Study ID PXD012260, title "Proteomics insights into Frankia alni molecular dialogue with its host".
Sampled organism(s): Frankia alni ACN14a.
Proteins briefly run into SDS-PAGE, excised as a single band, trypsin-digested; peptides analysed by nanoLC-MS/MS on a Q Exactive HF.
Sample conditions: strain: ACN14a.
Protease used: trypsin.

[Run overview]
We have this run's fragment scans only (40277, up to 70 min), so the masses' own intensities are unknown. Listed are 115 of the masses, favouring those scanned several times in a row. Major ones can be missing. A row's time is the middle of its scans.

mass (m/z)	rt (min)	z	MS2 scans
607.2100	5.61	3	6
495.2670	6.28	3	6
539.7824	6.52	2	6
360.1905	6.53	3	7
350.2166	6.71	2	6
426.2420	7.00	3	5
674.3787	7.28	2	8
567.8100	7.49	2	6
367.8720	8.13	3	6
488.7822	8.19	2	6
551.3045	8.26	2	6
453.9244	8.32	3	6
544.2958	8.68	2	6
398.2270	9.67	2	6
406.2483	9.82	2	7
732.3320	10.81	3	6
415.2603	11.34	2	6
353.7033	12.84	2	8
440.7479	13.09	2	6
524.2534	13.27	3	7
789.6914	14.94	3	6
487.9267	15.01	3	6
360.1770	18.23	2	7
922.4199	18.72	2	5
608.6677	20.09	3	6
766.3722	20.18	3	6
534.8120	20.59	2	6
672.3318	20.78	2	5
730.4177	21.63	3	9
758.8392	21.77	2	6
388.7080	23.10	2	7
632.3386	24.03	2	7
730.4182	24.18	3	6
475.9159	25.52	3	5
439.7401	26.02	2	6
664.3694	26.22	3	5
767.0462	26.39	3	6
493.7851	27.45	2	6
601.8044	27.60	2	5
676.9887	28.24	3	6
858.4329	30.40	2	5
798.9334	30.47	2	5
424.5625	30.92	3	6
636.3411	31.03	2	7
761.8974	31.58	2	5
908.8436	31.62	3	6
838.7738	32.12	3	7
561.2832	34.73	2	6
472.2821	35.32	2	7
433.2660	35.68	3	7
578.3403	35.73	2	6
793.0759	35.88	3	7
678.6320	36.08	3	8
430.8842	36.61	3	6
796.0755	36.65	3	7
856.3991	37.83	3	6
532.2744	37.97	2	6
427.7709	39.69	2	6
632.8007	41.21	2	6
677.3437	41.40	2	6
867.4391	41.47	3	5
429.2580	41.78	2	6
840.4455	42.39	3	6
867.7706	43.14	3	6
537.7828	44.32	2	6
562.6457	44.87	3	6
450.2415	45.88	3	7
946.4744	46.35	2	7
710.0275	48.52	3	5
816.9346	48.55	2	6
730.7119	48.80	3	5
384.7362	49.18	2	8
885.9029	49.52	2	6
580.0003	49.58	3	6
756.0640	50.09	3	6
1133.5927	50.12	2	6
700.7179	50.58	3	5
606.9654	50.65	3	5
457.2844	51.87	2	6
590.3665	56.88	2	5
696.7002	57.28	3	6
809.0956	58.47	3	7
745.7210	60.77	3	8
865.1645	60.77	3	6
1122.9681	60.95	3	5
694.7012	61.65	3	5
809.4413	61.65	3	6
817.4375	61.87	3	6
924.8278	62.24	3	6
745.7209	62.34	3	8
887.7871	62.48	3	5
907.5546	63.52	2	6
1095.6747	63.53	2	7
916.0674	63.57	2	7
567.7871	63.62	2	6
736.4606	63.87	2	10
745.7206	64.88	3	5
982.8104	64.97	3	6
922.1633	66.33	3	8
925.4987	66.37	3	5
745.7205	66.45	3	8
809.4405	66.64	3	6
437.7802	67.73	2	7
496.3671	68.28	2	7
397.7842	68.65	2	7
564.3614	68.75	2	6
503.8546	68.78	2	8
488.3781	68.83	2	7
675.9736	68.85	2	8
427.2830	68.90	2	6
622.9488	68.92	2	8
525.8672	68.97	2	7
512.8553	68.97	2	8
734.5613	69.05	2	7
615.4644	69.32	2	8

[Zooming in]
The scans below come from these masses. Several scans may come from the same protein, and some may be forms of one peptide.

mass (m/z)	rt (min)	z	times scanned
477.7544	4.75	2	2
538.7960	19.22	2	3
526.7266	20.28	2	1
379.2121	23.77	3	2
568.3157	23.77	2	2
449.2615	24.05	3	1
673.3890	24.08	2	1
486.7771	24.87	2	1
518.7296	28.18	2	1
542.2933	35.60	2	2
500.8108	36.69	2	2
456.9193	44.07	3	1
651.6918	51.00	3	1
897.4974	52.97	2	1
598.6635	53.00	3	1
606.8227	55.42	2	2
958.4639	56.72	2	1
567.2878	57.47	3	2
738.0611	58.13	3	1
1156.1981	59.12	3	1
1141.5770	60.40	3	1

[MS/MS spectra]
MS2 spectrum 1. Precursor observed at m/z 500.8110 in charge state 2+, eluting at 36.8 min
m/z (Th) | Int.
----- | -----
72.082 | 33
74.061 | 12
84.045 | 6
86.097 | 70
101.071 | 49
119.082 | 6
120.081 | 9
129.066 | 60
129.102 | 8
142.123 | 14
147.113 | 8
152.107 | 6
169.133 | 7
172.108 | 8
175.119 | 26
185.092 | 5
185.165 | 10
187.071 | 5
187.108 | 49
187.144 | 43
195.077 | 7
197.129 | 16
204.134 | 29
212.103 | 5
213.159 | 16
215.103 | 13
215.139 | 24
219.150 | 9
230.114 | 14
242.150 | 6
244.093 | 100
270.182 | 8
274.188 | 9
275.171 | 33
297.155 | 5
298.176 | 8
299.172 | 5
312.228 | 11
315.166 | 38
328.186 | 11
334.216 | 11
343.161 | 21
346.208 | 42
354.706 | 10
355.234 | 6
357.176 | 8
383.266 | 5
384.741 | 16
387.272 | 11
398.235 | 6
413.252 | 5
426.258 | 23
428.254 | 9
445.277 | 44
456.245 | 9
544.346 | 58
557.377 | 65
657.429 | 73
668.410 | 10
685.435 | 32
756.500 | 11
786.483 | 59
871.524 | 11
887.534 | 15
Peak labels: 72.082 -> V immonium, 74.061 -> T immonium, 84.045 -> Q-NH3 immonium, 86.097 -> L/I immonium, 101.071 -> Q immonium, 175.119 -> y1, 187.144 -> a2, 197.129 -> b2-H2O, 215.139 -> b2, 274.188 -> y2, 298.176 -> b3-H2O, 299.172 -> internal-QGL, 383.266 -> internal-GLIV, 384.741 -> y7-H2O^2, 387.272 -> y3, 557.377 -> y5, 668.410 -> y6-NH3, 685.435 -> y6, 786.483 -> y7, 887.534 -> y8
Possible peptides: {"LTTQGLIVR": 0.99}
Protein: Probable allantoicase (alc, Q0RQQ6)
Apparently also in the isolation window: GADVLVVAAGK, charge 2, m/z 500.29; its peaks: 129.066 -> b2, 147.113 -> y1, 204.134 -> y2, 244.093 -> b3, 275.171 -> y3, 343.161 -> b4, 346.208 -> y4, 445.277 -> y5, 456.245 -> b5, 544.346 -> y6, 657.429 -> y7, 756.500 -> y8, 871.524 -> y9

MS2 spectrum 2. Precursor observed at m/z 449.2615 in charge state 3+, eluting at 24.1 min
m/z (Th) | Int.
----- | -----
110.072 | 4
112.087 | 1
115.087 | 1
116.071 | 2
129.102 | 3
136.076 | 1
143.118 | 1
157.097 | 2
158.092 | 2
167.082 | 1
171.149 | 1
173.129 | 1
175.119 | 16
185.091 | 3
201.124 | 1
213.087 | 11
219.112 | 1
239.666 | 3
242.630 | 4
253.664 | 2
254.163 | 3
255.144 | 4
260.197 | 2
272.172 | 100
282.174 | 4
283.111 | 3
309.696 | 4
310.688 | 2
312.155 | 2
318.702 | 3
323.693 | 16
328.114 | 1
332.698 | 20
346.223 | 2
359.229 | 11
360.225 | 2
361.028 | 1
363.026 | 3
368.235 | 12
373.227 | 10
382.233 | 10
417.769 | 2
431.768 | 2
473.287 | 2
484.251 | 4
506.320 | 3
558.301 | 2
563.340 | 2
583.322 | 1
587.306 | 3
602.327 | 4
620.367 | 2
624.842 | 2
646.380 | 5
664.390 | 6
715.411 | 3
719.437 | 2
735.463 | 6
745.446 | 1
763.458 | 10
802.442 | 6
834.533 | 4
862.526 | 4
Peak labels: 110.072 -> H immonium, 112.087 -> R-NH3 immonium, 158.092 -> y1-NH3, 173.129 -> internal-TV-CO, 175.119 -> y1, 201.124 -> internal-TV, 213.087 -> internal-PD, 242.630 -> y4^2, 253.664 -> b4^2, 254.163 -> y2-H2O, 255.144 -> y2-NH3, 272.172 -> y2, 282.174 -> b5^2, 312.155 -> internal-VPD, 323.693 -> b6-H2O^2, 332.698 -> b6^2, 373.227 -> b7-H2O^2, 382.233 -> b7^2, 431.768 -> b8^2, 484.251 -> y4, 506.320 -> b4, 563.340 -> b5, 583.322 -> y5, 646.380 -> b6-H2O, 664.390 -> b6, 735.463 -> a7, 745.446 -> b7-H2O, 763.458 -> b7, 834.533 -> a8, 862.526 -> b8
Possible peptides: {"LRVHGTVVPDPR": 0.99}
Protein: Probable allantoicase (alc, Q0RQQ6)
Apparently also in the isolation window: PSIEAVGAR, charge 2, m/z 450.25; its peaks: 185.091 -> b2, 473.287 -> y5, 602.327 -> y6, 715.411 -> y7, 802.442 -> y8

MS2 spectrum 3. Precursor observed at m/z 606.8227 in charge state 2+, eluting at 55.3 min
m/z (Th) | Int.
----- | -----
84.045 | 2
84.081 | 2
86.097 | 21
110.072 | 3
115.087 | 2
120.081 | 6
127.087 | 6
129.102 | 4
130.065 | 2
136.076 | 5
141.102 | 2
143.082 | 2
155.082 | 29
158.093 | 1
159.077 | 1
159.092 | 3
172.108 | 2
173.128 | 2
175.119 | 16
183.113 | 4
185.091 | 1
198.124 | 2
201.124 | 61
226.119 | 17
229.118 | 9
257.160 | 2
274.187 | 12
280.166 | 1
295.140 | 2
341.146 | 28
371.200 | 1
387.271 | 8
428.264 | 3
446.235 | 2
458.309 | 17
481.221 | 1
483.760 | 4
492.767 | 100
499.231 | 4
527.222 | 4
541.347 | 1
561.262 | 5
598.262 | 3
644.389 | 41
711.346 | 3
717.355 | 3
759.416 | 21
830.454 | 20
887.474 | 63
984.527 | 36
Peak labels: 86.097 -> L/I immonium, 127.087 -> internal-PG-CO, 155.082 -> internal-PG, 158.093 -> y1-NH3, 159.092 -> W immonium, 175.119 -> y1, 201.124 -> a2, 226.119 -> internal-PGA, 229.118 -> b2, 257.160 -> y2-NH3, 274.187 -> y2, 341.146 -> internal-PGAD, 387.271 -> y3, 458.309 -> y4, 483.760 -> y9-H2O^2, 492.767 -> y9^2, 527.222 -> internal-PGADW, 598.262 -> internal-PGADWA, 644.389 -> y5, 759.416 -> y6, 830.454 -> y7, 887.474 -> y8, 984.527 -> y9
Possible peptides: {"DLPGADWAIVR": 0.99}
Protein: Probable allantoicase (alc, Q0RQQ6)

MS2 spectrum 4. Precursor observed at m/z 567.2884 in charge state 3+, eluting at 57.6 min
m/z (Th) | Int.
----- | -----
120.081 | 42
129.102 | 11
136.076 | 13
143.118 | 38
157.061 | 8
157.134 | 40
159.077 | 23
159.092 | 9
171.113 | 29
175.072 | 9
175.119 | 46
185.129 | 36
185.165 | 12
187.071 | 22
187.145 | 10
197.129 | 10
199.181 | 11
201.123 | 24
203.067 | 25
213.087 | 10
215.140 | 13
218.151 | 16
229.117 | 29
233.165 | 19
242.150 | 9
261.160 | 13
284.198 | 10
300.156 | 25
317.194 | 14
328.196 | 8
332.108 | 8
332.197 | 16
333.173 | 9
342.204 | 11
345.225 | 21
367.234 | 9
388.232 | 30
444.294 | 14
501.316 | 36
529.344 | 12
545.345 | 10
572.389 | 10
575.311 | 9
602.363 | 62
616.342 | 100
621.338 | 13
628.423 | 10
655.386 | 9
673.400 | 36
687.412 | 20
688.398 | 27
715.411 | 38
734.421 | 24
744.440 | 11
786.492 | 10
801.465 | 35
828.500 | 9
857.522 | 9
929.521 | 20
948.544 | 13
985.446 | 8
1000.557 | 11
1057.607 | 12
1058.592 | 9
Peak labels: 175.072 -> a2, 175.119 -> y1, 203.067 -> b2, 300.156 -> internal-DLA, 317.194 -> y3, 332.108 -> b3, 388.232 -> y4, 501.316 -> y5, 616.342 -> y6, 715.411 -> y7, 828.500 -> y8, 985.446 -> b9
Possible peptides: {"SDEPDLTNLVDLAAAR": 0.99}
Protein: Probable allantoicase (alc, Q0RQQ6)

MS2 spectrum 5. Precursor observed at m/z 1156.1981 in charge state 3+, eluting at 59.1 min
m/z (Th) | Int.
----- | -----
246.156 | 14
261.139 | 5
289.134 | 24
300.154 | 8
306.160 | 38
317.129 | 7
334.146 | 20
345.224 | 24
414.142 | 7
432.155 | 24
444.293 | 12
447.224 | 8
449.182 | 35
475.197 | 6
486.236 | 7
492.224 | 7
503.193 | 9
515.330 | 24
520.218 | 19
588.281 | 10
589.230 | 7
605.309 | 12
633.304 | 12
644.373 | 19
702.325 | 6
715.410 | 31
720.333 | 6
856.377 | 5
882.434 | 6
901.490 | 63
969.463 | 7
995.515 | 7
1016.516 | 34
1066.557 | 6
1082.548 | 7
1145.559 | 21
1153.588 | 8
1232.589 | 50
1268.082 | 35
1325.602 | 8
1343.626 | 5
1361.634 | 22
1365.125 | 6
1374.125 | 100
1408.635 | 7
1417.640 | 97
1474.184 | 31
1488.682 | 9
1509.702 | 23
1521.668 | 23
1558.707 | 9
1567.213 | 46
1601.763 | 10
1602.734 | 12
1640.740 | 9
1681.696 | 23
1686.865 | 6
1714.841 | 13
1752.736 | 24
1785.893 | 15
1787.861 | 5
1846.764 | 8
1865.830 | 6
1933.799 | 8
Peak labels: 246.156 -> y2, 300.154 -> internal-DAL, 306.160 -> a2, 345.224 -> y3, 444.293 -> y4, 447.224 -> internal-FDAL, 449.182 -> b3, 492.224 -> a4, 515.330 -> y5, 520.218 -> b4, 605.309 -> a5, 633.304 -> b5, 644.373 -> y6, 702.325 -> b6-H2O, 715.410 -> y7, 720.333 -> b6, 901.490 -> y8, 1016.516 -> y9, 1145.559 -> y10, 1232.589 -> y11, 1268.082 -> y22^2, 1325.602 -> y23^2, 1343.626 -> y12-H2O, 1361.634 -> y12, 1365.125 -> y24-H2O^2, 1374.125 -> y24^2, 1408.635 -> y25-H2O^2, 1417.640 -> y25^2, 1474.184 -> y26^2, 1488.682 -> b13, 1509.702 -> y27^2, 1521.668 -> y13, 1558.707 -> y28-NH3^2, 1567.213 -> y28^2, 1601.763 -> b14, 1640.740 -> y29^2, 1681.696 -> y14, 1714.841 -> b15, 1752.736 -> y15, 1785.893 -> b16, 1865.830 -> y16
Possible peptides: {"WFDALSPDAAREELLAC(+57.02)C(+57.02)ESEDWAEAVVAR": 0.99}
Protein: Probable allantoicase (alc, Q0RQQ6)

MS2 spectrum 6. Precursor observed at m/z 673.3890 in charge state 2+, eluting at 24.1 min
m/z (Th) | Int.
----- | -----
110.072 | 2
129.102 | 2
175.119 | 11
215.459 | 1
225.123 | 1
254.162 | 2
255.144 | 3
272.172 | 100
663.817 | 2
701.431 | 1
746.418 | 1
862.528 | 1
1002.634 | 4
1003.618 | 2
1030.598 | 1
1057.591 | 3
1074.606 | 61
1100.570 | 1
The same neutral mass as scan 2, at another charge and at about the same time. The peaks in common include scan 2's b8, y1 and y2.
Peak labels: 110.072 -> H immonium, 175.119 -> y1, 254.162 -> y2-H2O, 255.144 -> y2-NH3, 272.172 -> y2, 746.418 -> b7-NH3, 862.528 -> b8, 1057.591 -> b10-NH3, 1074.606 -> b10
Possible peptides: {"LRVHGTVVPDPR": 0.90}
Protein: Probable allantoicase (alc, Q0RQQ6)

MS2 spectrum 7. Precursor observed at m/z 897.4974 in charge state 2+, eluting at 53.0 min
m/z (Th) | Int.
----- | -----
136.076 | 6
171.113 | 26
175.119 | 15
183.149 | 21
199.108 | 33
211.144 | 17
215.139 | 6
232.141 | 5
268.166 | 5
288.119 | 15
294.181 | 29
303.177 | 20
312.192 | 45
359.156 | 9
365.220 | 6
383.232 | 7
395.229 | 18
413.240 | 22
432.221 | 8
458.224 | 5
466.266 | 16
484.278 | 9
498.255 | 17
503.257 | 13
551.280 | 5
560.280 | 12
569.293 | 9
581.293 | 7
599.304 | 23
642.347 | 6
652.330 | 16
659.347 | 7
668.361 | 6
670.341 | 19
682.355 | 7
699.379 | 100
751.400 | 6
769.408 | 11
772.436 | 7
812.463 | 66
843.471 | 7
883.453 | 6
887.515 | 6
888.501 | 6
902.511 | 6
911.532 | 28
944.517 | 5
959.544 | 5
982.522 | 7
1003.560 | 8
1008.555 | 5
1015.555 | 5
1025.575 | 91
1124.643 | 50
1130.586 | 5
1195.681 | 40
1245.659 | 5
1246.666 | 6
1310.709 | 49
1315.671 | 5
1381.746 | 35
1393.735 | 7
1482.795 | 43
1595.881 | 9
Peak labels: 171.113 -> a2, 175.119 -> y1, 183.149 -> internal-PI-CO, 199.108 -> b2, 211.144 -> internal-PI, 215.139 -> internal-IT, 232.141 -> y2, 268.166 -> internal-PVA, 288.119 -> internal-TAD, 294.181 -> b3-H2O, 303.177 -> y3, 312.192 -> b3, 359.156 -> internal-TADA, 383.232 -> internal-PITA, 395.229 -> b4-H2O, 413.240 -> b4, 432.221 -> y4, 466.266 -> b5-H2O, 484.278 -> b5, 498.255 -> internal-PITAD, 503.257 -> y5, 569.293 -> internal-PITADA, 581.293 -> b6-H2O, 599.304 -> b6, 642.347 -> a7, 652.330 -> b7-H2O, 670.341 -> b7, 682.355 -> y7-NH3, 699.379 -> y7, 751.400 -> b8-H2O, 769.408 -> b8, 812.463 -> y8, 883.453 -> b9, 911.532 -> y9, 982.522 -> b10, 1008.555 -> y10-NH3, 1025.575 -> y10, 1124.643 -> y11, 1195.681 -> y12, 1310.709 -> y13, 1381.746 -> y14, 1482.795 -> y15, 1595.881 -> y16
Possible peptides: {"TPITADAVNVLPVAEAGR": 0.90}
Protein: Probable allantoicase (alc, Q0RQQ6)

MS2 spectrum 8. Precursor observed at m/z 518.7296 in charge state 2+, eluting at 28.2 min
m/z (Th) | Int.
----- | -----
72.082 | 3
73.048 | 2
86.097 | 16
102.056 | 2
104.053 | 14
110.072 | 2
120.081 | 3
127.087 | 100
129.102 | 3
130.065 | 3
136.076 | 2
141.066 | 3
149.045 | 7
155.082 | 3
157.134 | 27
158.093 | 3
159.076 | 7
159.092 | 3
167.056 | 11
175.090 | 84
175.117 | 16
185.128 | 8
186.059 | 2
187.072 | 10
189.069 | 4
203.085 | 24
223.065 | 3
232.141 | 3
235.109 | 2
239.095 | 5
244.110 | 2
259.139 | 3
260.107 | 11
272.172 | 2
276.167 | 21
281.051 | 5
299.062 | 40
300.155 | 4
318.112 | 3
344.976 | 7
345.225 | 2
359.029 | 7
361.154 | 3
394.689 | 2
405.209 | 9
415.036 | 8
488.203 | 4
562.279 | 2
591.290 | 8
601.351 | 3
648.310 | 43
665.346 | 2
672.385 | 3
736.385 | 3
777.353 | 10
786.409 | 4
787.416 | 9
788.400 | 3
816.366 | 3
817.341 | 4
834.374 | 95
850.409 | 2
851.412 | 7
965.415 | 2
Peak labels: 102.056 -> E immonium, 104.053 -> M immonium, 158.093 -> y1-NH3, 159.076 -> internal-GE-CO, 159.092 -> W immonium, 175.090 -> a2, 175.117 -> y1, 187.072 -> internal-GE, 189.069 -> internal-MG, 203.085 -> b2, 244.110 -> internal-GW, 259.139 -> y2-NH3, 260.107 -> b3, 276.167 -> y2, 318.112 -> internal-MGE, 405.209 -> y3, 591.290 -> y4, 648.310 -> y5, 777.353 -> y6, 816.366 -> y7-H2O, 817.341 -> y7-NH3, 834.374 -> y7, 965.415 -> y8
Possible peptides: {"AMGEGWETR": 0.99}
Protein: Probable allantoicase (alc, Q0RQQ6)

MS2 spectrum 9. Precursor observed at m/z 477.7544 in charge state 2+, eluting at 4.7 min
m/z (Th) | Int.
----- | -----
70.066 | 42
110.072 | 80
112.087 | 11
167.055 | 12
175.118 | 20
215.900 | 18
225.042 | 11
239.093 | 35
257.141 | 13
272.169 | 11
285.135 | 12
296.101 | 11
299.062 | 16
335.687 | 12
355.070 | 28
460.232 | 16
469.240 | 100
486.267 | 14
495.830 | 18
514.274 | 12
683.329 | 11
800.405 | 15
Peak labels: 70.066 -> P immonium, 110.072 -> H immonium, 112.087 -> R-NH3 immonium, 175.118 -> y1, 257.141 -> a2, 272.169 -> y2, 285.135 -> b2, 335.687 -> y6^2, 469.240 -> precursor-NH3^2, 514.274 -> y5, 683.329 -> b6, 800.405 -> y7-NH3
Possible peptides: {"HFRGNAPR": 0.99}
Protein: Probable allantoicase (alc, Q0RQQ6)

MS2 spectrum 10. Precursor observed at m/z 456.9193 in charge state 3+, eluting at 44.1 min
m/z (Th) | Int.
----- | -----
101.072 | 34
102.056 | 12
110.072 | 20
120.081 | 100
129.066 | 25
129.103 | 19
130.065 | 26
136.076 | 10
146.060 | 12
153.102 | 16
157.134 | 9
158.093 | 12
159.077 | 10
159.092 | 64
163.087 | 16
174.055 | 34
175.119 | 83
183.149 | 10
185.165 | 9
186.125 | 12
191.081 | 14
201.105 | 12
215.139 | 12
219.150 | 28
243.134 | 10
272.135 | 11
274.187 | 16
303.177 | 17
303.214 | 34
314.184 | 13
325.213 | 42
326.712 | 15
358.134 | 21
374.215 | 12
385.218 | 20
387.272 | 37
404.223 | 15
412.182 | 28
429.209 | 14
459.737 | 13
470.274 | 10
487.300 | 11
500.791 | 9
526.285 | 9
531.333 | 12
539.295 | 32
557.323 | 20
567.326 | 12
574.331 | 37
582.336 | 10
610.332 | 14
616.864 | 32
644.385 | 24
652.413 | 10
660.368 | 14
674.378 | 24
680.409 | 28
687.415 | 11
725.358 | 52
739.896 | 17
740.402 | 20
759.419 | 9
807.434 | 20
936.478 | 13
Relative to scan 3, the neutral mass is about 156.11 Da heavier. The peaks in common include scan 3's y1, y2, y3, y5 and y6. Shifted by that mass: scan 3's b2 to 385.218 (b3 here).
Peak labels: 158.093 -> y1-NH3, 159.092 -> W immonium, 175.119 -> y1, 272.135 -> b2, 274.187 -> y2, 314.184 -> y5-NH3^2, 385.218 -> b3, 387.272 -> y3, 539.295 -> b5, 582.336 -> a6, 610.332 -> b6, 644.385 -> y5, 725.358 -> b7, 759.419 -> y6
Possible peptides: {"RDLPGADWAIVR": 0.99}
Protein: Probable allantoicase (alc, Q0RQQ6)
Apparently also in the isolation window: VVRDPLLSALQR, charge 3, m/z 456.28; its peaks: 303.177 -> y2, 470.274 -> b4, 487.300 -> y4, 567.326 -> b5, 574.331 -> y5, 680.409 -> b6, 687.415 -> y6

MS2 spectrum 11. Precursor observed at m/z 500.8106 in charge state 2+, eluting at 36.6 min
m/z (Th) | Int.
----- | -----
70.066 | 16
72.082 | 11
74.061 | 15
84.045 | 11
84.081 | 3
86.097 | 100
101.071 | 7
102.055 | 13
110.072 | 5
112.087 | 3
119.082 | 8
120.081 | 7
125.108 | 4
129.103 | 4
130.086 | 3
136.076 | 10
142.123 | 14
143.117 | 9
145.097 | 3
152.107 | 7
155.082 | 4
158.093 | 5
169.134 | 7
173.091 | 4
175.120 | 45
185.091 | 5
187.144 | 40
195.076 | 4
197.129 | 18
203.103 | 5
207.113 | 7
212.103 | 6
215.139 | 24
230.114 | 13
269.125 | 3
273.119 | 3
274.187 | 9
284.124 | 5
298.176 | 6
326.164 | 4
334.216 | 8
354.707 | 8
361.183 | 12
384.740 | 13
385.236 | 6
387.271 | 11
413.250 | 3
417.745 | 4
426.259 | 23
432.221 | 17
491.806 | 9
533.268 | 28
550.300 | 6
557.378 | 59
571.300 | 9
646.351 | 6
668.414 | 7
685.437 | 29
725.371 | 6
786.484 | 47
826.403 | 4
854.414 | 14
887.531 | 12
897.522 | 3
The same precursor as scan 1 and at about the same time. The peaks in common include scan 1's b2, y1, y2, y3, y5, y6, y7 and y8.
Peak labels: 72.082 -> V immonium, 74.061 -> T immonium, 84.045 -> Q-NH3 immonium, 86.097 -> L/I immonium, 101.071 -> Q immonium, 112.087 -> R-NH3 immonium, 158.093 -> y1-NH3, 175.120 -> y1, 185.091 -> internal-TT-H2O, 187.144 -> a2, 197.129 -> b2-H2O, 203.103 -> internal-TT, 212.103 -> internal-TQ-H2O, 215.139 -> b2, 230.114 -> internal-TQ, 274.187 -> y2, 298.176 -> b3-H2O, 384.740 -> y7-H2O^2, 385.236 -> y7-NH3^2, 387.271 -> y3, 491.806 -> precursor-H2O^2, 557.378 -> y5, 668.414 -> y6-NH3, 685.437 -> y6, 786.484 -> y7, 887.531 -> y8
Possible peptides: {"LTTQGLIVR": 0.99}
Protein: Probable allantoicase (alc, Q0RQQ6)
Apparently also in the isolation window: WRVEPGELTAADR, charge 3, m/z 500.59; its peaks: 361.183 -> y3, 432.221 -> y4, 533.268 -> y5, 571.300 -> b4, 646.351 -> y6, 725.371 -> b6, 854.414 -> b7

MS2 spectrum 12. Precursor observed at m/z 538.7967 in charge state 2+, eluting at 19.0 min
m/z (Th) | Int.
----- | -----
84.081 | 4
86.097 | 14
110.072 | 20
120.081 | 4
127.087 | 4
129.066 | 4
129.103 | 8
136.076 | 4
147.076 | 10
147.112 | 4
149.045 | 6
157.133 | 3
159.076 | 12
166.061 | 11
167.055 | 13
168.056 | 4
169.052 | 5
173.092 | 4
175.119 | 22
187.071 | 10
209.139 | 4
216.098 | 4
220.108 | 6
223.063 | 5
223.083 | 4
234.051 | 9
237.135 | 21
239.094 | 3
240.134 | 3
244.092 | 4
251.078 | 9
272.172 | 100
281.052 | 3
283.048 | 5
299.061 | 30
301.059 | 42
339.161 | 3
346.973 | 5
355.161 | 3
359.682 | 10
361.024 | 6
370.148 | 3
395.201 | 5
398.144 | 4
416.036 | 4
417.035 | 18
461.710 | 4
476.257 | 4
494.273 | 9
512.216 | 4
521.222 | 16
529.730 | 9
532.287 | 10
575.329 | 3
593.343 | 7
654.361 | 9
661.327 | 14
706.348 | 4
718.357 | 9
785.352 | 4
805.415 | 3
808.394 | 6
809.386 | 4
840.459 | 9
Compared with scan 2, this peptide measures about 269.18 Da lighter. The peaks in common include scan 2's y1 and y2. Shifted by that mass: that scan's b4 to 237.135 (b2 here), b6 to 395.201 (b4 here), b7 to 494.273 (b5 here), b8 to 593.343 (b6 here).
Peak labels: 110.072 -> H immonium, 175.119 -> y1, 209.139 -> a2, 237.135 -> b2, 272.172 -> y2, 395.201 -> b4, 476.257 -> b5-H2O, 494.273 -> b5, 575.329 -> b6-H2O, 593.343 -> b6, 805.415 -> b8, 840.459 -> y8
Possible peptides: {"VHGTVVPDPR": 0.99}
Protein: Probable allantoicase (alc, Q0RQQ6)

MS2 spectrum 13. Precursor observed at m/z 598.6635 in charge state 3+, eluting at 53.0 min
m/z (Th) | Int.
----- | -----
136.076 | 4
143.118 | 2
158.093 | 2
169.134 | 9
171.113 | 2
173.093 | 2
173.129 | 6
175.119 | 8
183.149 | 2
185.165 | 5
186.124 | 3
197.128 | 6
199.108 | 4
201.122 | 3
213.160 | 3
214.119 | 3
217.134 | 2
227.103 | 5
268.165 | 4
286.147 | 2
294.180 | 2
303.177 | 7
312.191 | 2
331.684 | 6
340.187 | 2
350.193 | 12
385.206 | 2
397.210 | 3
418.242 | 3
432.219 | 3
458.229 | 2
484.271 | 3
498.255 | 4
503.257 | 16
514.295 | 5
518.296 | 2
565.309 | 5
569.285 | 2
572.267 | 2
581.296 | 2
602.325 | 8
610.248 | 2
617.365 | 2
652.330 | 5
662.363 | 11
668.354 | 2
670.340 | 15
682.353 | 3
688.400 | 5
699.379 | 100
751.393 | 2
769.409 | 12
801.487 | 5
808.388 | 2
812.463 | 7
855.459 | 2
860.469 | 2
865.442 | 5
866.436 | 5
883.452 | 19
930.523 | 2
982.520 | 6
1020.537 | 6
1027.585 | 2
The same neutral mass as scan 7, at another charge and at about the same time. Shared peaks include scan 7's b9, b10, y1, y3, y4, y5, y7 and y8.
Peak labels: 158.093 -> y1-NH3, 169.134 -> internal-PV-CO, 171.113 -> a2, 173.093 -> internal-TA, 175.119 -> y1, 185.165 -> internal-VL-CO, 186.124 -> internal-VN-CO, 197.128 -> internal-PV, 199.108 -> b2, 213.160 -> internal-VL, 214.119 -> internal-VN, 268.165 -> internal-PVA, 286.147 -> y3-NH3, 294.180 -> b3-H2O, 303.177 -> y3, 312.191 -> b3, 350.193 -> y7^2, 397.210 -> internal-PVAE, 432.219 -> y4, 484.271 -> b5, 498.255 -> internal-PITAD, 503.257 -> y5, 581.296 -> b6-H2O, 602.325 -> y6, 652.330 -> b7-H2O, 670.340 -> b7, 682.353 -> y7-NH3, 699.379 -> y7, 751.393 -> b8-H2O, 769.409 -> b8, 812.463 -> y8, 855.459 -> a9, 865.442 -> b9-H2O, 883.452 -> b9, 982.520 -> b10
Possible peptides: {"TPITADAVNVLPVAEAGR": 0.99}
Protein: Probable allantoicase (alc, Q0RQQ6)

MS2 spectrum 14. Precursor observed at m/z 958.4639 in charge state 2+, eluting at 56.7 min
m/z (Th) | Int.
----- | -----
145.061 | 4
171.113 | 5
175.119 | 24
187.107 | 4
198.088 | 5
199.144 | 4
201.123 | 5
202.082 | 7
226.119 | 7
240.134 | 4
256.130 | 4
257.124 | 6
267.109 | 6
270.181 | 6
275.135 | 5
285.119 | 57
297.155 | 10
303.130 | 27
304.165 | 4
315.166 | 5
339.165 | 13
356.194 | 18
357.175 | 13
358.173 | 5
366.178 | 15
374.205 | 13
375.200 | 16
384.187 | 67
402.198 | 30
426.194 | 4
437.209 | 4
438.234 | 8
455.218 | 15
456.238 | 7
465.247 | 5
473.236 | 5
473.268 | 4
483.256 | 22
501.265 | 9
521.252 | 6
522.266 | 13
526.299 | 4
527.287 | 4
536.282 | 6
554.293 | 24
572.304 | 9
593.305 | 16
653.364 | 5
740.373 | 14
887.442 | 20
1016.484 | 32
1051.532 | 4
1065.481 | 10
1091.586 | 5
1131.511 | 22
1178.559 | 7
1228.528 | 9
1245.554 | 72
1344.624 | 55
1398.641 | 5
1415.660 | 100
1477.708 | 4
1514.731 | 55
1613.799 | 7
Peak labels: 145.061 -> b2, 171.113 -> internal-VA, 175.119 -> y1, 199.144 -> internal-VV, 201.123 -> internal-TV, 202.082 -> b3, 270.181 -> internal-VVA, 275.135 -> a4, 285.119 -> b4-H2O, 303.130 -> b4, 304.165 -> y2, 315.166 -> internal-GGTV, 358.173 -> y3-NH3, 374.205 -> a5, 375.200 -> y3, 384.187 -> b5-H2O, 402.198 -> b5, 473.268 -> a6, 483.256 -> b6-H2O, 501.265 -> b6, 522.266 -> y4, 554.293 -> b7-H2O, 572.304 -> b7, 593.305 -> y5, 653.364 -> b8-H2O, 740.373 -> y6, 887.442 -> y7, 1016.484 -> y8, 1131.511 -> y9, 1228.528 -> y10-NH3, 1245.554 -> y10, 1344.624 -> y11, 1398.641 -> y12-NH3, 1415.660 -> y12, 1514.731 -> y13, 1613.799 -> y14
Possible peptides: {"SGGTVVAVNDEFFAFAER": 0.99}
Protein: Probable allantoicase (alc, Q0RQQ6)

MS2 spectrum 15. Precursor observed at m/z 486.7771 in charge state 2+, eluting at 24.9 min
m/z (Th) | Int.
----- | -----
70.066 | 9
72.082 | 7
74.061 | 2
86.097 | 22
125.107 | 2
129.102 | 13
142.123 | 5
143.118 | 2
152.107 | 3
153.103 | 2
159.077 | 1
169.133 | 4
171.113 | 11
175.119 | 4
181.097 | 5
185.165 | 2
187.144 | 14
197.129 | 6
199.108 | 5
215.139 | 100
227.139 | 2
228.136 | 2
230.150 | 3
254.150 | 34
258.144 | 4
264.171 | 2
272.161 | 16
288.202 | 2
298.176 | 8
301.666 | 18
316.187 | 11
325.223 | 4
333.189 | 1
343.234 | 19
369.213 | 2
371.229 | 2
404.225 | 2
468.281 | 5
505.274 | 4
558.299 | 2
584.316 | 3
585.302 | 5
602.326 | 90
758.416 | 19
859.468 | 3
Peak labels: 70.066 -> P immonium, 72.082 -> V immonium, 74.061 -> T immonium, 86.097 -> L/I immonium, 159.077 -> internal-TG, 171.113 -> internal-PT-CO, 175.119 -> y1, 181.097 -> internal-PT-H2O, 187.144 -> a2, 197.129 -> b2-H2O, 199.108 -> internal-PT, 215.139 -> b2, 254.150 -> b3-H2O, 258.144 -> internal-TGV, 272.161 -> b3, 298.176 -> internal-VPT, 301.666 -> y6^2, 333.189 -> y3, 343.234 -> a4, 369.213 -> internal-VPTA, 371.229 -> b4, 404.225 -> y4, 468.281 -> b5, 505.274 -> y5, 584.316 -> y6-H2O, 585.302 -> y6-NH3, 602.326 -> y6, 758.416 -> y8, 859.468 -> y9
Possible peptides: {"LTGVPTATGR": 0.99}
Protein: Probable allantoicase (alc, Q0RQQ6)

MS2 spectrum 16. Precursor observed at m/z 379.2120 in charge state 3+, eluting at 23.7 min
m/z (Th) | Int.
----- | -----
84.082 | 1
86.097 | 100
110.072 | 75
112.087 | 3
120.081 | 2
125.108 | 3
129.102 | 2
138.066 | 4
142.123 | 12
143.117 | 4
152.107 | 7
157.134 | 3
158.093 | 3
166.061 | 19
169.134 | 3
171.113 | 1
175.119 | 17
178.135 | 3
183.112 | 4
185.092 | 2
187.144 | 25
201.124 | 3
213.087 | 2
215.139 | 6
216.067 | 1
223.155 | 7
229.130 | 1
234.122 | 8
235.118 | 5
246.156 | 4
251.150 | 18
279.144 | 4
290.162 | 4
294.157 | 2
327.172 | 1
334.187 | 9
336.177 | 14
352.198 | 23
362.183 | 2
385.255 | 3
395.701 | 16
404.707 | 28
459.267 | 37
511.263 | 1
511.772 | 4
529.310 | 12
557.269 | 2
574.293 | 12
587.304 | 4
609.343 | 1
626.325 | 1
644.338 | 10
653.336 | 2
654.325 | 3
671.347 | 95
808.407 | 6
Peak labels: 86.097 -> L/I immonium, 110.072 -> H immonium, 112.087 -> R-NH3 immonium, 143.117 -> internal-VA-CO, 158.093 -> y1-NH3, 171.113 -> internal-VA, 175.119 -> y1, 185.092 -> internal-PD-CO, 187.144 -> a2, 213.087 -> internal-PD, 215.139 -> b2, 223.155 -> internal-IH-CO, 229.130 -> y2-NH3, 235.118 -> internal-HP, 246.156 -> y2, 251.150 -> internal-IH, 327.172 -> y7-H2O^2, 334.187 -> internal-TIH-H2O, 336.177 -> y7^2, 352.198 -> internal-TIH, 395.701 -> y8-H2O^2, 404.707 -> y8^2, 459.267 -> y5, 511.772 -> y10^2, 557.269 -> y6-NH3, 574.293 -> y6, 653.336 -> y7-H2O, 654.325 -> y7-NH3, 671.347 -> y7, 808.407 -> y8
Possible peptides: {"LTIHPDGGVAR": 0.99}
Protein: Probable allantoicase (alc, Q0RQQ6)

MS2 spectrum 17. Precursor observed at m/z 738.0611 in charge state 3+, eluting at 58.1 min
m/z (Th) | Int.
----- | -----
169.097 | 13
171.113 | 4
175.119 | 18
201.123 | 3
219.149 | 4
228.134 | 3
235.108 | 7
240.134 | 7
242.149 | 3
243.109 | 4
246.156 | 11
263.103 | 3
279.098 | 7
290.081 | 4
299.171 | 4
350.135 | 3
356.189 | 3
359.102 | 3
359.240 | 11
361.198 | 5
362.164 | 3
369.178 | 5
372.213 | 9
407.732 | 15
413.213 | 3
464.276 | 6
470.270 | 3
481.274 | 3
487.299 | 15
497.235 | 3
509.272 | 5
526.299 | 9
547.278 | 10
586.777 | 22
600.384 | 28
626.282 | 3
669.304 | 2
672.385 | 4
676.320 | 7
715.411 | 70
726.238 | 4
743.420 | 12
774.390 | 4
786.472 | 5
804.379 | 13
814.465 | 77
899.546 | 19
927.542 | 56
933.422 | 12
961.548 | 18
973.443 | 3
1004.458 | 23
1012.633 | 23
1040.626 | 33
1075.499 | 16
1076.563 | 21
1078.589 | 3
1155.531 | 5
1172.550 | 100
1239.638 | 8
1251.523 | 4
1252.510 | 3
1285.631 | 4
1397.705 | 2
Peak labels: 169.097 -> internal-PA, 175.119 -> y1, 240.134 -> internal-PAA, 361.198 -> y2, 369.178 -> internal-PAAE, 372.213 -> b7^2, 407.732 -> b8^2, 464.276 -> b9^2, 497.235 -> internal-PAAEQ, 547.278 -> y3, 586.777 -> y9^2, 626.282 -> internal-PAAEQE, 672.385 -> b6, 676.320 -> y4, 743.420 -> b7, 804.379 -> y5, 814.465 -> b8, 899.546 -> a9, 927.542 -> b9, 933.422 -> y6, 1004.458 -> y7, 1012.633 -> a10, 1040.626 -> b10, 1075.499 -> y8, 1155.531 -> y9-NH3, 1172.550 -> y9, 1285.631 -> y10
Possible peptides: {"RPFGTLAALLPAAEQEWWR": 0.99}
Protein: Probable allantoicase (alc, Q0RQQ6)
Apparently also in the isolation window: GIQNLC(+57.02)ESAYDFVDLQIAR, charge 3, m/z 738.03; its peaks: 171.113 -> b2, 246.156 -> y2, 299.171 -> b3, 359.240 -> y3, 413.213 -> b4, 487.299 -> y4, 526.299 -> b5, 600.384 -> y5, 715.411 -> y6, 961.548 -> y8, 973.443 -> b9, 1239.638 -> y10, 1251.523 -> b11, 1397.705 -> y12

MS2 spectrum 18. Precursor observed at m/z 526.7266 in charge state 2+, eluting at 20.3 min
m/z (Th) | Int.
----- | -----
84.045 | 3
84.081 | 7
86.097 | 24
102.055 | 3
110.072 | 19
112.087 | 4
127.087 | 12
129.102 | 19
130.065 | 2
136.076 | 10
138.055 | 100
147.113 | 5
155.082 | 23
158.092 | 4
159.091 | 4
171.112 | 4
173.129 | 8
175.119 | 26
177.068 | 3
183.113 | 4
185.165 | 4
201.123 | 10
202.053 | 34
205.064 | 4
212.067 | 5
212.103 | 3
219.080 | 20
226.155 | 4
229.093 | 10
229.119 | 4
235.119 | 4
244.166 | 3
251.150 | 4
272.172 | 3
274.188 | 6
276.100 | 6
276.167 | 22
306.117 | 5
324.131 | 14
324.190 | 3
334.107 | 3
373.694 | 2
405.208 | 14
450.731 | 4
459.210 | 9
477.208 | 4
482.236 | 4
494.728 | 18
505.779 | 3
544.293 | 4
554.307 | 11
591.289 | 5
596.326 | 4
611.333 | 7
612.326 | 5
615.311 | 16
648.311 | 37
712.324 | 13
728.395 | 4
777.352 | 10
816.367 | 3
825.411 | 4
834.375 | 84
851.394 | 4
Relative to scan 8, the neutral mass is about 15.99 Da heavier. Recurring here: scan 8's y1, y2, y3, y4, y5, y6 and y7. Moved by the same mass: scan 8's b2 to 219.080, b3 to 276.100.
Peak labels: 84.045 -> E-H2O immonium, 102.055 -> E immonium, 112.087 -> R-NH3 immonium, 155.082 -> b2-CH4SO, 158.092 -> y1-NH3, 159.091 -> W immonium, 175.119 -> y1, 212.103 -> b3-CH4SO, 219.080 -> b2, 276.100 -> b3, 276.167 -> y2, 334.107 -> internal-M(+15.99)GE, 405.208 -> y3, 494.728 -> precursor-CH4SO^2, 591.289 -> y4, 648.311 -> y5, 777.352 -> y6, 816.367 -> y7-H2O, 834.375 -> y7
Possible peptides: {"AM(+15.99)GEGWETR": 0.99}
Protein: Probable allantoicase (alc, Q0RQQ6)

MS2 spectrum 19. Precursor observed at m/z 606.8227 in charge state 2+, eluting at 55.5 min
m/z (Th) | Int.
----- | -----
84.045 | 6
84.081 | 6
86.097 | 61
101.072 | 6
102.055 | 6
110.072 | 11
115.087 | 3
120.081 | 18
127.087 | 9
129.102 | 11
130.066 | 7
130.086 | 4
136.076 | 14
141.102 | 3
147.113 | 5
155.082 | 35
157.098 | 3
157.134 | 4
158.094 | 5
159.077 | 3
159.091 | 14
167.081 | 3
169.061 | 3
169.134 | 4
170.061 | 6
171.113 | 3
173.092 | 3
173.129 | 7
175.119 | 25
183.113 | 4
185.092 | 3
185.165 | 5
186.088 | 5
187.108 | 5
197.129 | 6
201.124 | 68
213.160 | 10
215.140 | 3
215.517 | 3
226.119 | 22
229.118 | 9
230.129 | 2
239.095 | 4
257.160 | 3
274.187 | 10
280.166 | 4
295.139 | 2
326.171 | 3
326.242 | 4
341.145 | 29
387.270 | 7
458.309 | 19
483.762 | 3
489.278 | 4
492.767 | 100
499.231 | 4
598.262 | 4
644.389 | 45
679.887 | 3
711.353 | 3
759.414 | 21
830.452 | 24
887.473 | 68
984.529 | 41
The same precursor as scan 3 and at about the same time. Shared peaks include scan 3's y3, y4, y5, y6, y7, y8, y9 and y9^2.
Peak labels: 86.097 -> L/I immonium, 127.087 -> internal-PG-CO, 155.082 -> internal-PG, 158.094 -> y1-NH3, 159.091 -> W immonium, 175.119 -> y1, 185.165 -> internal-IV-CO, 201.124 -> a2, 213.160 -> internal-IV, 226.119 -> internal-PGA, 229.118 -> b2, 257.160 -> y2-NH3, 274.187 -> y2, 326.171 -> b3, 341.145 -> internal-PGAD, 387.270 -> y3, 458.309 -> y4, 483.762 -> y9-H2O^2, 492.767 -> y9^2, 598.262 -> internal-PGADWA, 644.389 -> y5, 759.414 -> y6, 830.452 -> y7, 887.473 -> y8, 984.529 -> y9
Possible peptides: {"DLPGADWAIVR": 0.99}
Protein: Probable allantoicase (alc, Q0RQQ6)

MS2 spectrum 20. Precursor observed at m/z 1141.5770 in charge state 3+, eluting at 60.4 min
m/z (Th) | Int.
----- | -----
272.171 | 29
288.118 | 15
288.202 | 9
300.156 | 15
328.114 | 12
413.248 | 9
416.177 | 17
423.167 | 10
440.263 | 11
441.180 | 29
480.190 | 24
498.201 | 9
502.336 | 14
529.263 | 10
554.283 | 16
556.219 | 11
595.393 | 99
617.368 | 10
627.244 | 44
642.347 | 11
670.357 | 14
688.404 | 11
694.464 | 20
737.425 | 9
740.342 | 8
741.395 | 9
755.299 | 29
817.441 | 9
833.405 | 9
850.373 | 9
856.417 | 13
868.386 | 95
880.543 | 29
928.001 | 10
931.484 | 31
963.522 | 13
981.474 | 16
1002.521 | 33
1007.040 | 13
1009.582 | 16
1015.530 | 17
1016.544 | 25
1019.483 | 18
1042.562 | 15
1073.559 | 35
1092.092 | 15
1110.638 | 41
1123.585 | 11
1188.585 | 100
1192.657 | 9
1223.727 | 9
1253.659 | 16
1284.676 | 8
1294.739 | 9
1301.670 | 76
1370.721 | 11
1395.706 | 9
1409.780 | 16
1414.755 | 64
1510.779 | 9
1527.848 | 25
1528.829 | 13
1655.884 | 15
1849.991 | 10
Peak labels: 272.171 -> y2, 300.156 -> b3, 328.114 -> internal-DPD, 554.283 -> internal-PDLLD, 595.393 -> y5, 670.357 -> b6, 694.464 -> y6, 741.395 -> b7, 856.417 -> b8, 880.543 -> y7, 1009.582 -> y8, 1019.483 -> b9, 1110.638 -> y9, 1223.727 -> y10, 1294.739 -> y11, 1409.780 -> y12, 1849.991 -> y16
Possible peptides: {"AVELWAADYPDLLDPDDIDAITEWVPLLPR at M+1": 0.99}
Protein: Probable allantoicase (alc, Q0RQQ6)

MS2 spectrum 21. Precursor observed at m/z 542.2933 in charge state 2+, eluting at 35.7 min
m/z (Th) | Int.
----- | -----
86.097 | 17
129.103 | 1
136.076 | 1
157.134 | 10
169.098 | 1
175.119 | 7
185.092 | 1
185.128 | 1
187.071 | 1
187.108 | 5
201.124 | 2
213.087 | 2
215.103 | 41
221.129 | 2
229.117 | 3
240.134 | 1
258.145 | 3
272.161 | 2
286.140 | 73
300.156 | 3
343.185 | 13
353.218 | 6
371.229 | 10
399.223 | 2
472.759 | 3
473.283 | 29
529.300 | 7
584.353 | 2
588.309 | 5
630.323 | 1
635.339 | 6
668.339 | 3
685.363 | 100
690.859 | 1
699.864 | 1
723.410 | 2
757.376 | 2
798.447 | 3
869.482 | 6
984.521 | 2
Peak labels: 86.097 -> L/I immonium, 157.134 -> internal-AI-CO, 175.119 -> y1, 185.092 -> internal-PD-CO, 185.128 -> internal-AI, 187.071 -> internal-DA, 187.108 -> a2, 213.087 -> internal-PD, 215.103 -> b2, 258.145 -> a3, 286.140 -> b3, 300.156 -> internal-DAI, 343.185 -> y7^2, 371.229 -> a4, 399.223 -> b4, 473.283 -> y5, 588.309 -> y6, 668.339 -> y7-NH3, 685.363 -> y7, 798.447 -> y8, 869.482 -> y9
Possible peptides: {"VDAIPDGGLAR": 0.99}
Protein: Probable allantoicase (alc, Q0RQQ6)

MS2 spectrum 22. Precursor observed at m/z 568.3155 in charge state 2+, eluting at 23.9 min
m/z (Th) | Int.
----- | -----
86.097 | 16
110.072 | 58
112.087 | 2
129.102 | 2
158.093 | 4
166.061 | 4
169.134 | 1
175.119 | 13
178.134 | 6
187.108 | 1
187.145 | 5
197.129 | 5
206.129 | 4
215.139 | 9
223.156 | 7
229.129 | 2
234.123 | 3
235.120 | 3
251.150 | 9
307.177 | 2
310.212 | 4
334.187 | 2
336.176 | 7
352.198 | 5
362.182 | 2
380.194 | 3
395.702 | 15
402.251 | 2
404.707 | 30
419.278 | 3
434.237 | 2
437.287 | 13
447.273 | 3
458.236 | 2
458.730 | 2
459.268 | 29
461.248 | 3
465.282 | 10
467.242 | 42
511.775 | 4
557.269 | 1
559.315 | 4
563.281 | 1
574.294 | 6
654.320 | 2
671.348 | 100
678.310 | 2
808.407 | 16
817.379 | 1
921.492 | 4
Same neutral mass as scan 16, at another charge and at about the same time. The peaks in common include scan 16's y1, y5, y6, y7, y7^2, y8, y8^2 and y10^2.
Peak labels: 86.097 -> L/I immonium, 110.072 -> H immonium, 112.087 -> R-NH3 immonium, 158.093 -> y1-NH3, 175.119 -> y1, 187.145 -> a2, 197.129 -> b2-H2O, 215.139 -> b2, 223.156 -> internal-IH-CO, 229.129 -> y2-NH3, 235.120 -> internal-HP, 251.150 -> internal-IH, 310.212 -> b3-H2O, 334.187 -> internal-TIH-H2O, 336.176 -> y7^2, 352.198 -> internal-TIH, 395.702 -> y8-H2O^2, 404.707 -> y8^2, 437.287 -> a4, 447.273 -> b4-H2O, 459.268 -> y5, 461.248 -> y9^2, 465.282 -> b4, 511.775 -> y10^2, 557.269 -> y6-NH3, 559.315 -> precursor-H2O^2, 574.294 -> y6, 654.320 -> y7-NH3, 671.348 -> y7, 808.407 -> y8, 921.492 -> y9
Possible peptides: {"LTIHPDGGVAR": 0.99}
Protein: Probable allantoicase (alc, Q0RQQ6)

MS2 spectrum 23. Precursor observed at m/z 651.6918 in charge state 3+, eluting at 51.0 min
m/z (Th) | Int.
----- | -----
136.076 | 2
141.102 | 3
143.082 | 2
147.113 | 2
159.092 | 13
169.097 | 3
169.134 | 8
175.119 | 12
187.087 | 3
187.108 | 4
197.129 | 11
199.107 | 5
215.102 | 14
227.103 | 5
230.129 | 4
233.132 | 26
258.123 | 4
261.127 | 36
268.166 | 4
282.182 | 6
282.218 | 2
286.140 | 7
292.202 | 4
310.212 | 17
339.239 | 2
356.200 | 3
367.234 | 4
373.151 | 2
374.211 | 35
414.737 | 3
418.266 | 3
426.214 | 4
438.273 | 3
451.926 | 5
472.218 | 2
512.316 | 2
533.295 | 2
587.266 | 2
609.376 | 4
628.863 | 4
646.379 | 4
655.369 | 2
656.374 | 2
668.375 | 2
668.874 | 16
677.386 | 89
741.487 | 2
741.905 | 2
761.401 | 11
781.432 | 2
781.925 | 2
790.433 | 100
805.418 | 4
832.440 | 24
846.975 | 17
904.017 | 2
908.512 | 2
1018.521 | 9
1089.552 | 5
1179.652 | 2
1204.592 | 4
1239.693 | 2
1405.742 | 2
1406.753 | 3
Peak labels: 175.119 -> y1, 197.129 -> b2-CH4SO, 199.107 -> internal-PE-CO, 227.103 -> internal-PE, 233.132 -> a2, 261.127 -> b2, 310.212 -> b3-CH4SO, 356.200 -> b3-H2O, 374.211 -> b3, 628.863 -> y11^2, 668.375 -> y12-H2O^2, 668.874 -> y12-NH3^2, 677.386 -> y12^2, 741.905 -> y13^2, 781.432 -> y14-H2O^2, 781.925 -> y14-NH3^2, 790.433 -> y14^2, 805.418 -> y7, 846.975 -> y15^2, 1239.693 -> y11-NH3
Possible peptides: {"M(+15.99)LLPEPPVVRPGVFTER": 0.90}
Protein: Probable allantoicase (alc, Q0RQQ6)

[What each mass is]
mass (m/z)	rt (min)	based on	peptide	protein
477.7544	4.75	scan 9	HFRGNAPR	alc
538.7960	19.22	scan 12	VHGTVVPDPR	alc
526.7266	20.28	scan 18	AM(+15.99)GEGWETR	alc
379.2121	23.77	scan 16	LTIHPDGGVAR	alc
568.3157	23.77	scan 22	LTIHPDGGVAR	alc
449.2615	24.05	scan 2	LRVHGTVVPDPR	alc
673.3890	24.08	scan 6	LRVHGTVVPDPR	alc
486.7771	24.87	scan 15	LTGVPTATGR	alc
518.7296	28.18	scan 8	AMGEGWETR	alc
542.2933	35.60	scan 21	VDAIPDGGLAR	alc
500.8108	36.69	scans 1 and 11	LTTQGLIVR	alc
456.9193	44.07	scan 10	RDLPGADWAIVR	alc
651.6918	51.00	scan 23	M(+15.99)LLPEPPVVRPGVFTER	alc
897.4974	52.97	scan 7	TPITADAVNVLPVAEAGR	alc
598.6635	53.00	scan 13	TPITADAVNVLPVAEAGR	alc
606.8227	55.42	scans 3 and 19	DLPGADWAIVR	alc
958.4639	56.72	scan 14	SGGTVVAVNDEFFAFAER	alc
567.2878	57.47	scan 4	SDEPDLTNLVDLAAAR	alc
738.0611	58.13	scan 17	RPFGTLAALLPAAEQEWWR	alc
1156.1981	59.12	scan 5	WFDALSPDAAREELLAC(+57.02)C(+57.02)ESEDWAEAVVAR	alc
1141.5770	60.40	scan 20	AVELWAADYPDLLDPDDIDAITEWVPLLPR at M+1	alc

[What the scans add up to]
- Scans 1, 2, 3, 4, 5, 6, 7, 8, 9, 10, 11, 12, 13, 14, 15, 16, 17, 18, 19, 20, 21, 22 and 23: 17 peptides of Probable allantoicase (alc, Q0RQQ6). These scans cover residues 15-65, 78-89, 144-161, 169-191, 231-239, 253-261, 268-305, 329-339, 342-351 and 358-406 of its 529 residues.